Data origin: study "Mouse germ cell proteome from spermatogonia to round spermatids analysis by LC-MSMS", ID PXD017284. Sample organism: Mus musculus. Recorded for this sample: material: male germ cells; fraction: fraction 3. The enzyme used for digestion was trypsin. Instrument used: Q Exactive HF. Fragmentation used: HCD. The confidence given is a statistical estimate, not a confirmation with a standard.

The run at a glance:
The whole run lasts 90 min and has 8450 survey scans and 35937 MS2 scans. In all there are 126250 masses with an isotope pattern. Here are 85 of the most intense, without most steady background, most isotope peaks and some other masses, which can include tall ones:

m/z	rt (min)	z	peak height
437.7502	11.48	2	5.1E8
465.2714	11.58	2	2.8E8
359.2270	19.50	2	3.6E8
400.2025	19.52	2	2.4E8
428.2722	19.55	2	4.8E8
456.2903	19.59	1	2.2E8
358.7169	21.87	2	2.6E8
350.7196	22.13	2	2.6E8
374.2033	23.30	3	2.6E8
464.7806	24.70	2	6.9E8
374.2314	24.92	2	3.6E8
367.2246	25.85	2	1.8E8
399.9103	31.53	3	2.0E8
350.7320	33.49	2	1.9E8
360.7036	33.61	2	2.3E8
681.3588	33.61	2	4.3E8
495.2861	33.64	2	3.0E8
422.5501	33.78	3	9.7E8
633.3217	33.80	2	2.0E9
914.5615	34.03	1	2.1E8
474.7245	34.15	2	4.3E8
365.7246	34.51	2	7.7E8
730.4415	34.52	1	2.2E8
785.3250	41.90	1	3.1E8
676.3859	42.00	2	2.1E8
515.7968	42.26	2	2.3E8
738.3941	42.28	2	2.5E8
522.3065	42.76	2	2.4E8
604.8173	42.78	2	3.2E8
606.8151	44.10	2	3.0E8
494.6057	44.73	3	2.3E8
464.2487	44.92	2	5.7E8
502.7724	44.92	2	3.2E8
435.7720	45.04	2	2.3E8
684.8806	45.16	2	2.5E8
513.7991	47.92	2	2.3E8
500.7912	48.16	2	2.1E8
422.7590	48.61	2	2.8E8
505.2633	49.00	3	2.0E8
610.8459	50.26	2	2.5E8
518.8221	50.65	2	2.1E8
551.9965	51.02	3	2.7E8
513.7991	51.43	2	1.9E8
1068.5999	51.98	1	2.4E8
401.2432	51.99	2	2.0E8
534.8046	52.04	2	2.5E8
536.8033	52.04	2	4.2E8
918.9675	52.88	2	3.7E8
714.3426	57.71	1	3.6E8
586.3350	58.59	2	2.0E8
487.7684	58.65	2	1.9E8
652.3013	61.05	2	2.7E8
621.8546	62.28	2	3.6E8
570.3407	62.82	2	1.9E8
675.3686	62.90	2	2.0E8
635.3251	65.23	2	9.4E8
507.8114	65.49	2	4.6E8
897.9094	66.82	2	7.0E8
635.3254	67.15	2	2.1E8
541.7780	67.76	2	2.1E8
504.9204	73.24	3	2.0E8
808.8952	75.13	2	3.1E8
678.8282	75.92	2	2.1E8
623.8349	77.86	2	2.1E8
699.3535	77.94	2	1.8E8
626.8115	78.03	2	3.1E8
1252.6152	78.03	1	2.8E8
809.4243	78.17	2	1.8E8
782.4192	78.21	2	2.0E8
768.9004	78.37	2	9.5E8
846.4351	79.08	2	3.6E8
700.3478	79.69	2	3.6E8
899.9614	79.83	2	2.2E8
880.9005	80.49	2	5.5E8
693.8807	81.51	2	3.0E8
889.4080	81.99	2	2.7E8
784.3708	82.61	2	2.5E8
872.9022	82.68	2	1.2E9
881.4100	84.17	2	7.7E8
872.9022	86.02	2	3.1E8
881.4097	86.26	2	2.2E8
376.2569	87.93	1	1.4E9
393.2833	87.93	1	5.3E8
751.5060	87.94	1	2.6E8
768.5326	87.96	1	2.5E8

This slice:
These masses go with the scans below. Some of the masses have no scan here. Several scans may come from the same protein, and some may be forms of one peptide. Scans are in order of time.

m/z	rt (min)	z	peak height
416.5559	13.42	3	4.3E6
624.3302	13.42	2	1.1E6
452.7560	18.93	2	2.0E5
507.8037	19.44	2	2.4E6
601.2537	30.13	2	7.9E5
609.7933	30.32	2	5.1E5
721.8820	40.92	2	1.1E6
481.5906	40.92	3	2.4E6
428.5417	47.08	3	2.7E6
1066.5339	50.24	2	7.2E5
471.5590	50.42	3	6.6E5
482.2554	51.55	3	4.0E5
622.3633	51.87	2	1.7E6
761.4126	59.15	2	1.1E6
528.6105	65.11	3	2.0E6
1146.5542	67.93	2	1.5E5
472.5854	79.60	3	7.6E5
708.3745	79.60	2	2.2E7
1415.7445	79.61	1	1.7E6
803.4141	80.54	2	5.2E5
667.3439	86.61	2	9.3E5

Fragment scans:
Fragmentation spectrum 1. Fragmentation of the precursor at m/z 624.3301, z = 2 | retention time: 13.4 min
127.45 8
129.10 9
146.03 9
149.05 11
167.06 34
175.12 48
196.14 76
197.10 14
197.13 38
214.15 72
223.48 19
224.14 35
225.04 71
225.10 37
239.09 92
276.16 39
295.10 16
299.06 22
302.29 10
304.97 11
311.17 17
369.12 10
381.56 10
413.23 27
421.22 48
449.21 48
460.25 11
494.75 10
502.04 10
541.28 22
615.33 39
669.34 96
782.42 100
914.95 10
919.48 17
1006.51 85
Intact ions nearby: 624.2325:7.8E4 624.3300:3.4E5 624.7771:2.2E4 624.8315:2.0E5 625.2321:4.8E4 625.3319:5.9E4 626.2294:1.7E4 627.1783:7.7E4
Peak identities:
y6 782.42
y5 669.34
y8 1006.51
a2 214.15
b4-NH3 449.21
y1 175.12
y2 276.16
precursor-H2O^2 615.33
internal-SH 225.10
b2-H2O 224.14
y3 413.23
y4 541.28
y7 919.48
b3-H2O 311.17
internal-SH-CO 197.10
y7^2 460.25
y8-H2O^2 494.75
Best hit: QLSHLQQHTR
Match confidence: 0.99
Lower-ranked matches: none found
Source protein: Zinc finger protein 384 (Zfp384, Q6P3F1)

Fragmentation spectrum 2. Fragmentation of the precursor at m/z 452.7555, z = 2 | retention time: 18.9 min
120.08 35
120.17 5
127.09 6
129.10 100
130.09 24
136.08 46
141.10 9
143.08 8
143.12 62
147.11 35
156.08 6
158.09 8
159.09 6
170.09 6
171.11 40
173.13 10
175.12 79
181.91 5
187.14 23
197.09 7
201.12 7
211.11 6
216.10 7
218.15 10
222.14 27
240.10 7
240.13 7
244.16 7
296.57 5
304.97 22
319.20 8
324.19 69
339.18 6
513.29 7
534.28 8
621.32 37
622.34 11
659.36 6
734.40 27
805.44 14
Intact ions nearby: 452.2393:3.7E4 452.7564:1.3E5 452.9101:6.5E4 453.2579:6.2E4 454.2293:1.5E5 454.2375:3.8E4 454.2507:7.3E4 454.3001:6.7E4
Peak identities:
y1-H2O 129.10
a2 143.12
b2 171.11
y6 621.32
y1 147.11
y7 734.40
y1-NH3 130.09
y8 805.44
y2 218.15
y5 534.28
y3 319.20
y2-NH3 201.12
Best hit: VALSTNTAK
Match confidence: 0.99
Lower-ranked matches: none found
Source protein: Glucose-6-phosphate isomerase (Gpi, P06745)

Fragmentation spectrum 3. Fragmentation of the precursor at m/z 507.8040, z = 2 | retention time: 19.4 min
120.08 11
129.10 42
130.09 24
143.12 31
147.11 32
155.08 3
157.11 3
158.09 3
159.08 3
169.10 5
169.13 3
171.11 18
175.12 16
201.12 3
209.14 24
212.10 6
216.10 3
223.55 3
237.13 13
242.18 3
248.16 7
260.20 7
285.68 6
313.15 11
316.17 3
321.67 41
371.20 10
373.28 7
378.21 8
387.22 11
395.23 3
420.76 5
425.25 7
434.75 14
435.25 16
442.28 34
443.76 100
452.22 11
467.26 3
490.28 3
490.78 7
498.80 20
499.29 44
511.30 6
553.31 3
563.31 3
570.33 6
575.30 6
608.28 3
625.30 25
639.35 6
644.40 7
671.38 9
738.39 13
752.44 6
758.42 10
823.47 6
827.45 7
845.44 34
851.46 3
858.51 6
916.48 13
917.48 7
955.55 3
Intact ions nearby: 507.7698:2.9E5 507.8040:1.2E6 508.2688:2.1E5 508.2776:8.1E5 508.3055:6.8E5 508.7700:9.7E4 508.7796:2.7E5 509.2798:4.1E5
Peak identities:
precursor-NH3^2 499.29
y1-H2O 129.10
b5^2 321.67
y1 147.11
b5-NH3 625.30
y1-NH3 130.09
precursor-H2O^2 498.80
b7^2 434.75
b6-NH3 738.39
b5-NH3^2 313.15
b3 371.20
b6^2 378.21
y5 644.40
y2 260.20
y3 373.28
y7 858.51
b7-NH3 851.46
y2-H2O 242.18
Best hit: RVDRDILK
Match confidence: 0.99
Lower-ranked matches: none found
Source protein: Lamina-associated polypeptide 2, isoforms beta/delta/epsilon/gamma (Tmpo, Q61029)

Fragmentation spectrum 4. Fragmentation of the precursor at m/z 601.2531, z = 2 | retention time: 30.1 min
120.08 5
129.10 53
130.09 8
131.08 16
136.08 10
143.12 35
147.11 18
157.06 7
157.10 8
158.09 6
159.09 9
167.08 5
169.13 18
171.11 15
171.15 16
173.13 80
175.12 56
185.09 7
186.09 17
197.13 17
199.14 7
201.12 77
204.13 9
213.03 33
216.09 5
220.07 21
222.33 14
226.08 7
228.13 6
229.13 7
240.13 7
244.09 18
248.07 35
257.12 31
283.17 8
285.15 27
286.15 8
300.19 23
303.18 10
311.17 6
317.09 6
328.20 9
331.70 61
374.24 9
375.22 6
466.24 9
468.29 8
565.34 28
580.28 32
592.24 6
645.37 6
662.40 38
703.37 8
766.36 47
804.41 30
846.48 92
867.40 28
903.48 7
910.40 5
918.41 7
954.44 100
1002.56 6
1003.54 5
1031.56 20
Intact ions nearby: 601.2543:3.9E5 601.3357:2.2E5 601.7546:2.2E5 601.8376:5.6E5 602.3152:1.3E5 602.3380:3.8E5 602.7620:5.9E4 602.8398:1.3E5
Peak identities:
y7 954.44
y1 175.12
y5 766.36
b2 248.07
y4 580.28
y6 867.40
a2 220.07
y2 303.18
immonium Y 136.08
immonium W 159.09
y3 466.24
y2-NH3 286.15
precursor-H2O^2 592.24
b3-H2O 317.09
y1-NH3 158.09
Best hit: SC[Carbamidomethyl]STWNYQR
Match confidence: 0.99
Lower-ranked matches: none found
Source protein: WD repeat domain 36 (Wdr36, Q3TAQ9)
Probably co-isolated: TVVVTGANSGIGK [z=2] - y1 147.11, b2 201.12, y2 204.13, b3 300.19, y4 374.24, y8 703.37, y9 804.41, y10 903.48, y11 1002.56

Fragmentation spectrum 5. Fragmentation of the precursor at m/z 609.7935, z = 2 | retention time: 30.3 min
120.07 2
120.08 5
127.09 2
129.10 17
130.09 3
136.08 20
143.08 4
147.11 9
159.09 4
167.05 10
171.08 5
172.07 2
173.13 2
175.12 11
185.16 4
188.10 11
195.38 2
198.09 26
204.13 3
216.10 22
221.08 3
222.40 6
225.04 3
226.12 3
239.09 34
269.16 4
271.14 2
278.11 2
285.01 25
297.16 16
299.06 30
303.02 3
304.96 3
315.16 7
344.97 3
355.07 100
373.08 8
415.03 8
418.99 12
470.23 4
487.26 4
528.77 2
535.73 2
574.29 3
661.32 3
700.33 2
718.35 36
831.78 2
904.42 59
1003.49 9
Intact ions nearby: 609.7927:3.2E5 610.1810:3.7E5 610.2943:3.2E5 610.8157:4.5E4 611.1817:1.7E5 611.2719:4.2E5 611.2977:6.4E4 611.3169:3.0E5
Peak identities:
y8 904.42
y7 718.35
b2-H2O 198.09
b2 216.10
b3-H2O 297.16
y1 175.12
a2 188.10
y9 1003.49
b3 315.16
y4 487.26
immonium W 159.09
y4-NH3 470.23
y5 574.29
y6 661.32
y7-H2O 700.33
Best hit: NTVWGSSPQSR
Match confidence: 0.99
Lower-ranked matches: none found
Source protein: Isoform 2 of Bridge-like lipid transfer protein family member 1 (Bltp1, A2AAE1-2) (or a close relative)

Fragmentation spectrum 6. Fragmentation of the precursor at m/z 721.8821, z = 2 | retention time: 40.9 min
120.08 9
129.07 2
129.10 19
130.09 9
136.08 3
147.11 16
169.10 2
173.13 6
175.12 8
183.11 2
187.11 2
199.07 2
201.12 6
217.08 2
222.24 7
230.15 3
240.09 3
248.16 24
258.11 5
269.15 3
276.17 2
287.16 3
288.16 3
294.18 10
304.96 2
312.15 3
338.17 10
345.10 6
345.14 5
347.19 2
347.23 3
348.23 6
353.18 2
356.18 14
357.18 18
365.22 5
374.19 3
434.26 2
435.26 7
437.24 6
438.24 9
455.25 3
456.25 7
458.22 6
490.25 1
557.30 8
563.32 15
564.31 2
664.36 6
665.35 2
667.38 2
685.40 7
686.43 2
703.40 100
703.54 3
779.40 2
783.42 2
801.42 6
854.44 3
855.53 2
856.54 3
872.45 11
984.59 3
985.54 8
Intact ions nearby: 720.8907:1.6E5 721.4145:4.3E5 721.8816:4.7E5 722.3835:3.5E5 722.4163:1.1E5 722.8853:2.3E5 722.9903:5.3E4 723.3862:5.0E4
Peak identities:
y1-H2O 129.10
y1 147.11
y5 563.32
y8 872.45
y2 294.18
immonium F 120.08
y1-NH3 130.09
y10^2 557.30
y9 985.54
y7 801.42
b4 458.22
a2 173.13
b2 201.12
y6 664.36
y3 365.22
internal-SEQ 345.14
b3-H2O 312.15
y8-H2O 854.44
y12^2 665.35
b7 779.40
b2-H2O 183.11
y2-H2O 276.17
y7-H2O 783.42
Best hit: LSEQLAHTPTAFK
Match confidence: 0.99
Lower-ranked matches: none found
Source protein: Phosphatidylinositol 4-kinase beta (Pi4kb, Q8BKC8)

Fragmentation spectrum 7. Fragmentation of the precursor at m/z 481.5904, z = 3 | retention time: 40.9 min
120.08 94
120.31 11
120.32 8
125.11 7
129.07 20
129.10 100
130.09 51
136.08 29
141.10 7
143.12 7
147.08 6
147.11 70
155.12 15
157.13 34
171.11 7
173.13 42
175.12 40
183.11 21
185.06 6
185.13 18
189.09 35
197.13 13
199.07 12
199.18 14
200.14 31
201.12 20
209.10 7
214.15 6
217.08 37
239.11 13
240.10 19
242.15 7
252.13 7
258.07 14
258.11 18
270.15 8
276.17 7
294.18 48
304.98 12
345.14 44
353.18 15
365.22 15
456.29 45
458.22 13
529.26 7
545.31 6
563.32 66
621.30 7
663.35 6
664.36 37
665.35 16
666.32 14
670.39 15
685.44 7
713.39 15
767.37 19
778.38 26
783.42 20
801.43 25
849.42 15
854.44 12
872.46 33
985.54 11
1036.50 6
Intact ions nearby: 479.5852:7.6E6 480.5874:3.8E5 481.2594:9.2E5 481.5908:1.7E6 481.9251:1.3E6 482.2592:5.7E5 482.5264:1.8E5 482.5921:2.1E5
The same neutral mass as scan 6, at another charge and at about the same time. Shared peaks include scan 6's y1, y2, y3, y5, y6, y7, y8 and y9.
Peak identities:
y1-H2O 129.10
immonium F 120.08
y1 147.11
y5 563.32
y1-NH3 130.09
y2 294.18
internal-SEQ 345.14
a2 173.13
internal-SE 217.08
y6 664.36
internal-SE-CO 189.09
internal-LA-CO 157.13
y8 872.46
y7 801.43
y3^2 183.11
y7-H2O 783.42
b2 201.12
internal-EQ-H2O 240.10
internal-LA 185.13
internal-EQ 258.11
y3 365.22
b4 458.22
internal-HT 239.11
internal-SE-H2O 199.07
y9 985.54
internal-PTA 270.15
internal-AH 209.10
internal-PTA-H2O 252.13
internal-QL 242.15
y2-H2O 276.17
internal-QL-CO 214.15
y5-H2O 545.31
Best hit: LSEQLAHTPTAFK
Match confidence: 0.99
Lower-ranked matches: none found
Source protein: Phosphatidylinositol 4-kinase beta (Pi4kb, Q8BKC8)

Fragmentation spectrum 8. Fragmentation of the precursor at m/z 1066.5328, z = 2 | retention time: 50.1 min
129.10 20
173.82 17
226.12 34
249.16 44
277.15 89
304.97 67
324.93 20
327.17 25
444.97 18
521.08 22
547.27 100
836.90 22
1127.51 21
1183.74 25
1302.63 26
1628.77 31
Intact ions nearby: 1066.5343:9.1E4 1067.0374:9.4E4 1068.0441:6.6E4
Peak identities:
y5 547.27
b2 277.15
a2 249.16
internal-QP 226.12
y15 1628.77
y12 1302.63
internal-PQT 327.17
y1-H2O 129.10
Best hit: IYVQPQTPQSQMALPSSEK
Match confidence: 0.60
Lower-ranked matches: none found
Source protein: BRCA2-interacting transcriptional repressor EMSY (Emsy, Q8BMB0), if the peptide is right

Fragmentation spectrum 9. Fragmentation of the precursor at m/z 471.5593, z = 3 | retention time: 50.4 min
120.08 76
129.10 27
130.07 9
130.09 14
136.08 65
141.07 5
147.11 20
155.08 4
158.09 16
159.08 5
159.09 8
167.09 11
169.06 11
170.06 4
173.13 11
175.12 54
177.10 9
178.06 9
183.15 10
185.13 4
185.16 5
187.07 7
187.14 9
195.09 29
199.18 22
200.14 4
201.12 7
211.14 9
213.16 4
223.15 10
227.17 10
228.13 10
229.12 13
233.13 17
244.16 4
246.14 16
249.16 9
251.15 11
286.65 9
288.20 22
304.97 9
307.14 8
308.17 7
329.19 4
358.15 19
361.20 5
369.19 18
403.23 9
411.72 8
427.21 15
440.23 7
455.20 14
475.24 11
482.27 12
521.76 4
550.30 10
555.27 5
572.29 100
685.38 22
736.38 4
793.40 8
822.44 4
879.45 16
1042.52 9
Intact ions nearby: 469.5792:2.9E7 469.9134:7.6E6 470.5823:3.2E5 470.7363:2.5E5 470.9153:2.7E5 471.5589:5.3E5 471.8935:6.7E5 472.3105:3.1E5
Peak identities:
y4 572.29
immonium Y 136.08
y1 175.12
y5 685.38
internal-YGH 358.15
y1-NH3 158.09
y7 879.45
internal-PYGH 455.20
b2-H2O 169.06
y3 475.24
y4^2 286.65
y8 1042.52
immonium W 159.09
y6^2 411.72
y7^2 440.23
b2 187.07
internal-GHL 308.17
y2 361.20
y4-NH3 555.27
a2 159.08
y8^2 521.76
y6 822.44
Best hit: EGSPYGHLPNWR
Match confidence: 0.99
Lower-ranked matches: none found
Source protein: Phosphatidylinositol 4-kinase beta (Pi4kb, Q8BKC8)

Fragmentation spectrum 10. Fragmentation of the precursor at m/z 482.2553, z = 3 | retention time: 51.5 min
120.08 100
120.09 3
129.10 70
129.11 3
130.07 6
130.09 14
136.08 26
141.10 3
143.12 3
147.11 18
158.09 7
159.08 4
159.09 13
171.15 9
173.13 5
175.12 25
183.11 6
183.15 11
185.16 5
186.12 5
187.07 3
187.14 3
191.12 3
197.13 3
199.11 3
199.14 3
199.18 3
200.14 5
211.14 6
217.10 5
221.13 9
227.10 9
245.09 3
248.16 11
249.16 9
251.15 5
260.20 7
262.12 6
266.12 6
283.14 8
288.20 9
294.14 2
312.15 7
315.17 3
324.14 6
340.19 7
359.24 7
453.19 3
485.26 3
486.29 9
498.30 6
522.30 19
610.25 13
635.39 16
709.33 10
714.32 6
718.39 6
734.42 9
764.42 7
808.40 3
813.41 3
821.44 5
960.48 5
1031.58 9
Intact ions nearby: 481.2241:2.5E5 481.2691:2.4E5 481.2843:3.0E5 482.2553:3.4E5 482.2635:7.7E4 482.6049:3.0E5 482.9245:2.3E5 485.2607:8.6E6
Peak identities:
immonium F 120.08
y1-H2O 129.10
y1 147.11
y1-NH3 130.09
immonium W 159.09
y2 248.16
b2-NH3 183.11
y4 498.30
y7 960.48
b2 200.14
internal-EWH 453.19
b3 315.17
b5 485.26
y6 813.41
Best hit: KAN[Deamidated]AVFEWHITK
Match confidence: 0.85
Lower-ranked matches: none found
Source protein: Peroxisomal multifunctional enzyme type 2 (Hsd17b4, P51660)

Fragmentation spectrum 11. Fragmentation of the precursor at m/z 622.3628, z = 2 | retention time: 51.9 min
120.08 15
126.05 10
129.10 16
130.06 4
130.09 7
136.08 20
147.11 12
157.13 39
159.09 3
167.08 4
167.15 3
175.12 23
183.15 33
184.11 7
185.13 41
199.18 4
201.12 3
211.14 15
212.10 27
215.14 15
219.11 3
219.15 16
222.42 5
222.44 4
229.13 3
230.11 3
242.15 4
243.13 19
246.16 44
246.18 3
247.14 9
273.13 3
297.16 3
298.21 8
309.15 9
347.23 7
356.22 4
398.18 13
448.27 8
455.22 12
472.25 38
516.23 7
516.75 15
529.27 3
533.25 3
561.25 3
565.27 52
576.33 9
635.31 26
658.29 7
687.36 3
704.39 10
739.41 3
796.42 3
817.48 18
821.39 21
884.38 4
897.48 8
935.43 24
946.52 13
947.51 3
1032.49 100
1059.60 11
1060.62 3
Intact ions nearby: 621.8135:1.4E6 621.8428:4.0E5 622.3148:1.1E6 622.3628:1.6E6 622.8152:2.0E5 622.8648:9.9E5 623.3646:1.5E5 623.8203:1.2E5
Peak identities:
b2 185.13
a2 157.13
y7 817.48
y1-H2O 129.10
y8 946.52
y1 147.11
y9 1059.60
y6 704.39
y5 576.33
b3 298.21
y4 448.27
y3 347.23
y1-NH3 130.09
internal-LLE 356.22
y2 246.18
y6-NH3 687.36
Best hit: ALLELQQTTVK
Match confidence: 0.99
Lower-ranked matches: none found
Source protein: BRCA2-interacting transcriptional repressor EMSY (Emsy, Q8BMB0)
Probably co-isolated: IPPNWYPEAR [z=2] - y1 175.12, b2 211.14, y2 246.16, y4 472.25, y5 635.31, y6 821.39, y7 935.43, y8 1032.49

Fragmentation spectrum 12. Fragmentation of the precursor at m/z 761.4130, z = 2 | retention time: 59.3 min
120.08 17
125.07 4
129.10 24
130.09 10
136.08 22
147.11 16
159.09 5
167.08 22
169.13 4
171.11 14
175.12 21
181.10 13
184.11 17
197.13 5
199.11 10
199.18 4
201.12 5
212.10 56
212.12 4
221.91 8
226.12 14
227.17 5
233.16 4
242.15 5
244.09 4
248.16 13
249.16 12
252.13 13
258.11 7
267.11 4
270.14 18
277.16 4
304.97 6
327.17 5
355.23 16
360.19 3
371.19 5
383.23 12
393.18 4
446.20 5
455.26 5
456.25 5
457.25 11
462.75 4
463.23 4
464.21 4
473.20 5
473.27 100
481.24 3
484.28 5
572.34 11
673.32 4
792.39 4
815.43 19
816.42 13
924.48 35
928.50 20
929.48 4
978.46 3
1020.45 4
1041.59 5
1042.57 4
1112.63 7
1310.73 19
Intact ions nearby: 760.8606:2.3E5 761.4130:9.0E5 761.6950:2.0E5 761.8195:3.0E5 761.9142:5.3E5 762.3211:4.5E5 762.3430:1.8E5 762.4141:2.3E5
Peak identities:
y4 473.27
b2 212.10
y1-H2O 129.10
y8 928.50
y7 815.43
y12 1310.73
internal-PTA 270.14
a2 184.11
y1 147.11
internal-PQ 226.12
internal-PT-CO 171.11
y2 248.16
internal-PT-H2O 181.10
internal-PTA-H2O 252.13
internal-PTAI 383.23
y5 572.34
y1-NH3 130.09
internal-PT 199.11
y10 1112.63
internal-PQT 327.17
y9 1041.59
internal-VP 197.13
internal-IL 227.17
y4-H2O 455.26
y4-NH3 456.25
internal-IL-CO 199.18
b5-NH3 464.21
b4-NH3 393.18
internal-NE 244.09
internal-VP-CO 169.13
b5-H2O 463.23
b5 481.24
Best hit: PNPTAILNEVPQTK
Match confidence: 0.99
Lower-ranked matches: none found
Source protein: Splicing factor YJU2 (Yju2, Q9D6J3)

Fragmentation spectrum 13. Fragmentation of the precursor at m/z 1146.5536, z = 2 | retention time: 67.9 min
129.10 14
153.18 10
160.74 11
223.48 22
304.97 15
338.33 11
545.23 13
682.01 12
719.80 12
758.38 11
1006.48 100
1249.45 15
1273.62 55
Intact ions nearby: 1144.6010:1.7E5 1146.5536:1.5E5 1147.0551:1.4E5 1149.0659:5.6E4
Peak identities:
y8 1006.48
y11 1273.62
b7 758.38
Best hit: ALSKDQDFNPAVPLAENFC[Carbamidomethyl]R
Match confidence: 0.60
Lower-ranked matches: none found
Source protein: Prothrombin (F2, P00735, Bos taurus), a common contaminant, if the peptide is right

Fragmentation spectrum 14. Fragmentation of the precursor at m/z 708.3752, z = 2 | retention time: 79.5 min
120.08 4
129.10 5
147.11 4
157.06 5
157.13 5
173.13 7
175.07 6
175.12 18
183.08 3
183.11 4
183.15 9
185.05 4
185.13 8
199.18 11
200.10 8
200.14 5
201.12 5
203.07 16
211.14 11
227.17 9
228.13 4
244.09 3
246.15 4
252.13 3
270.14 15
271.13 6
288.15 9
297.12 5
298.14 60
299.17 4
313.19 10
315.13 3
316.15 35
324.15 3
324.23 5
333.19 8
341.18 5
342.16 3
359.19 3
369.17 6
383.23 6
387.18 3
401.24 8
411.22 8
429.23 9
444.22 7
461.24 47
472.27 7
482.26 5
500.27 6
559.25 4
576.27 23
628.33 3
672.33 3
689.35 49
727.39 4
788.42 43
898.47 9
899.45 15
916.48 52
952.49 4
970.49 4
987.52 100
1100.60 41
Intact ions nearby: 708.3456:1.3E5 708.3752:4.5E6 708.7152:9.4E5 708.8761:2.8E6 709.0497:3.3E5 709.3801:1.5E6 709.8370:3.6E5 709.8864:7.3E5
Peak identities:
internal-EVS-H2O 298.14
y5 689.35
y6 788.42
internal-EVS 316.15
y4 576.27
b4 313.19
y7-H2O^2 429.23
y2 333.19
y1-H2O 129.10
y4-NH3 559.25
y1 147.11
b8 727.39
internal-AEVS 387.18
b7 628.33
y5-NH3 672.33
Best hit: AVAAEVSVLENWK
Match confidence: 0.95
Lower-ranked matches: none found
Source protein: E3 ubiquitin-protein ligase TTC3 (Ttc3, O88196)

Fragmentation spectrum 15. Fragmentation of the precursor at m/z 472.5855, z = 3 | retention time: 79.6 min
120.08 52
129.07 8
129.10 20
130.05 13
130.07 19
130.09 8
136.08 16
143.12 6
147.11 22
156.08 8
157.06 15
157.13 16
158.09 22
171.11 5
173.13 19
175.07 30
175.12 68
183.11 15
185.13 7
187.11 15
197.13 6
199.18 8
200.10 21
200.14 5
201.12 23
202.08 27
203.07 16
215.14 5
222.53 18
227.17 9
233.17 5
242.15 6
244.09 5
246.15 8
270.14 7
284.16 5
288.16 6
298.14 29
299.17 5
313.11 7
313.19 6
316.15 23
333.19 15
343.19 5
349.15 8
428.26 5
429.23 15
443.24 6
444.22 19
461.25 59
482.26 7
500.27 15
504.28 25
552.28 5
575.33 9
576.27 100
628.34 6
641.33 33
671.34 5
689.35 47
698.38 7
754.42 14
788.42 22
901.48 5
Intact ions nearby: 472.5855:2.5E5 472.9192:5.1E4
The same neutral mass as scan 14, in a different charge state and at about the same time. The peaks in common include scan 14's b4, b7, y1, y2, y4, y5 and y6.
Peak identities:
y4 576.27
y5 689.35
internal-EVS-H2O 298.14
internal-EVS 316.15
y1 147.11
y6 788.42
y1-H2O 129.10
y2 333.19
y7-H2O^2 429.23
y1-NH3 130.09
b7 628.34
a2 143.12
b3 242.15
b4 313.19
b2 171.11
y9^2 552.28
y5-H2O 671.34
Best hit: AVAAEVSVLENWK
Match confidence: 0.99
Lower-ranked matches: none found
Source protein: E3 ubiquitin-protein ligase TTC3 (Ttc3, O88196)

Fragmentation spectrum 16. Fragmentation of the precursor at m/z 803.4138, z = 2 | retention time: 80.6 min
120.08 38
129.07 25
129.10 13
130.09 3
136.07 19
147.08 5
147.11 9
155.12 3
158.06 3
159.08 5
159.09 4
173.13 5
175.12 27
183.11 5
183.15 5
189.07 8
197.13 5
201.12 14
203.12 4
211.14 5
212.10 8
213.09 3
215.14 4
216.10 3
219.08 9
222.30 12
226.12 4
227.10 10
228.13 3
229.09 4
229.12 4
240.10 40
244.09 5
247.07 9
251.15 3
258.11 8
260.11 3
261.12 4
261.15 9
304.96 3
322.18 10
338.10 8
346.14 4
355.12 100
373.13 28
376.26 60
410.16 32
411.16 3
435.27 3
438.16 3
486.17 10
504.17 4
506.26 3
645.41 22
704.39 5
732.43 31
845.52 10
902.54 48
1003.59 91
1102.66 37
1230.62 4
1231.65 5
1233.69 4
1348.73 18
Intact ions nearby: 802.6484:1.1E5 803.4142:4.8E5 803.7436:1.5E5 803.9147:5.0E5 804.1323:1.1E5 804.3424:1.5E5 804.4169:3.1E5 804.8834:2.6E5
Peak identities:
b3-H2O 355.12
y9 1003.59
y8 902.54
b2-H2O 240.10
immonium F 120.08
y10 1102.66
y6 732.43
b3 373.13
y1 175.12
y5 645.41
y12 1348.73
internal-VT 201.12
b4-H2O 486.17
y2 322.18
y7 845.52
internal-DM-CO 219.08
internal-DM 247.07
b2 258.11
internal-QD 244.09
internal-VT-CO 173.13
internal-PL 211.14
internal-TG 159.08
internal-PL-CO 183.15
internal-VT-H2O 183.11
y11 1233.69
b4 504.17
internal-DMV 346.14
internal-QD-CO 216.10
y3 435.27
Best hit: EQDMVTGLSPLLFR
Match confidence: 0.99
Lower-ranked matches: none found
Source protein: non-specific serine/threonine protein kinase (Mast2, B1AST7)

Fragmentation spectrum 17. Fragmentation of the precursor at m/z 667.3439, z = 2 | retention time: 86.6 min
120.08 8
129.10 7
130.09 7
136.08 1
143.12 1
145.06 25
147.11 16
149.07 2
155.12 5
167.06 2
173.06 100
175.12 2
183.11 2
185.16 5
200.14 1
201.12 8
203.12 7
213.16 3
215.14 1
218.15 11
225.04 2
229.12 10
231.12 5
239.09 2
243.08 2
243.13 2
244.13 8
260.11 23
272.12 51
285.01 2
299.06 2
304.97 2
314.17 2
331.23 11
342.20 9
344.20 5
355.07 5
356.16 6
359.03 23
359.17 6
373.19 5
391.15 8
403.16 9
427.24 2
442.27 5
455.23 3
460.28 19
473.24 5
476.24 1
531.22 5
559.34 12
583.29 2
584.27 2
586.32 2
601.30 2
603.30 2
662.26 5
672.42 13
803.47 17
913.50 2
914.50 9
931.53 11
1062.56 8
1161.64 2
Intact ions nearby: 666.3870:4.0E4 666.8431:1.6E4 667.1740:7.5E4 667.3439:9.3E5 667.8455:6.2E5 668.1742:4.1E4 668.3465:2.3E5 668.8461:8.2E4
Peak identities:
b1 173.06
b2 272.12
a1 145.06
internal-MQ 260.11
y4 460.28
y7 803.47
y1 147.11
y6 672.42
y5 559.34
y2 218.15
y8 931.53
y3 331.23
internal-VE 229.12
y8-NH3 914.50
internal-LVE 342.20
b3 403.16
y2-NH3 201.12
a2 244.13
internal-MQM 391.15
y9 1062.56
y1-NH3 130.09
internal-VM-CO 203.12
y1-H2O 129.10
internal-VMQ 359.17
internal-MLVE 473.24
internal-QML 373.19
internal-LV-CO 185.16
y4-H2O 442.27
b5 662.26
internal-VM 231.12
internal-MLV 344.20
b4 531.22
internal-LV 213.16
y10 1161.64
internal-ELA 314.17
internal-EL 243.13
y2-H2O 200.14
internal-EL-CO 215.14
Best hit: [Carbamyl]-EVMQMLVELAK
Match confidence: 0.90
Lower-ranked matches: none found
Source protein: Glucose-6-phosphate isomerase (Gpi, P06745)

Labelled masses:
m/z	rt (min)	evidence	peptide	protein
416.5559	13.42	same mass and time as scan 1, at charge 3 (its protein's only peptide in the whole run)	QLSHLQQHTR	Zfp384 (rests on one peptide)
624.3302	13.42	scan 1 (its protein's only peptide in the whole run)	QLSHLQQHTR	Zfp384 (rests on one peptide)
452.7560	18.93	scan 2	VALSTNTAK	Gpi
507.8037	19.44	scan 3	RVDRDILK	Tmpo
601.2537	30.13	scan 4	SC[Carbamidomethyl]STWNYQR	Wdr36
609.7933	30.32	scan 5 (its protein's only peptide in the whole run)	NTVWGSSPQSR	Bltp1 (or a close relative) (rests on one peptide)
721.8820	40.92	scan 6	LSEQLAHTPTAFK	Pi4kb
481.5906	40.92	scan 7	LSEQLAHTPTAFK	Pi4kb
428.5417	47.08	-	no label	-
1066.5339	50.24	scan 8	IYVQPQTPQSQMALPSSEK (uncertain)	Emsy, if the peptide is right
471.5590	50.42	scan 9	EGSPYGHLPNWR	Pi4kb
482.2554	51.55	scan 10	KAN[Deamidated]AVFEWHITK	Hsd17b4
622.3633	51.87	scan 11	ALLELQQTTVK	Emsy
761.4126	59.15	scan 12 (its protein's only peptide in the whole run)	PNPTAILNEVPQTK	Yju2 (rests on one peptide)
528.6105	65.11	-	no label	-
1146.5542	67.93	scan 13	ALSKDQDFNPAVPLAENFC[Carbamidomethyl]R (uncertain)	F2 of Bos taurus, a contaminant, if the peptide is right
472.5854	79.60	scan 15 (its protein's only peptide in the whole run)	AVAAEVSVLENWK	Ttc3 (rests on one peptide)
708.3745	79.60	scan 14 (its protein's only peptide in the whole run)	AVAAEVSVLENWK	Ttc3 (rests on one peptide)
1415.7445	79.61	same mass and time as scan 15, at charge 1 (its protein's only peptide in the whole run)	AVAAEVSVLENWK	Ttc3 (rests on one peptide)
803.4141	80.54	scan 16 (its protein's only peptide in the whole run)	EQDMVTGLSPLLFR	Mast2 (rests on one peptide)
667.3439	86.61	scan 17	[Carbamyl]-EVMQMLVELAK	Gpi

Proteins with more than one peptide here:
- Scans 2 and 17: 2 peptides of Glucose-6-phosphate isomerase (Gpi, P06745). These scans cover residues 63-73 and 244-252 of its 558 residues.
- Scans 6, 7 and 9: 2 peptides of Phosphatidylinositol 4-kinase beta (Pi4kb, Q8BKC8). These scans cover residues 510-522 and 546-557 of its 816 residues.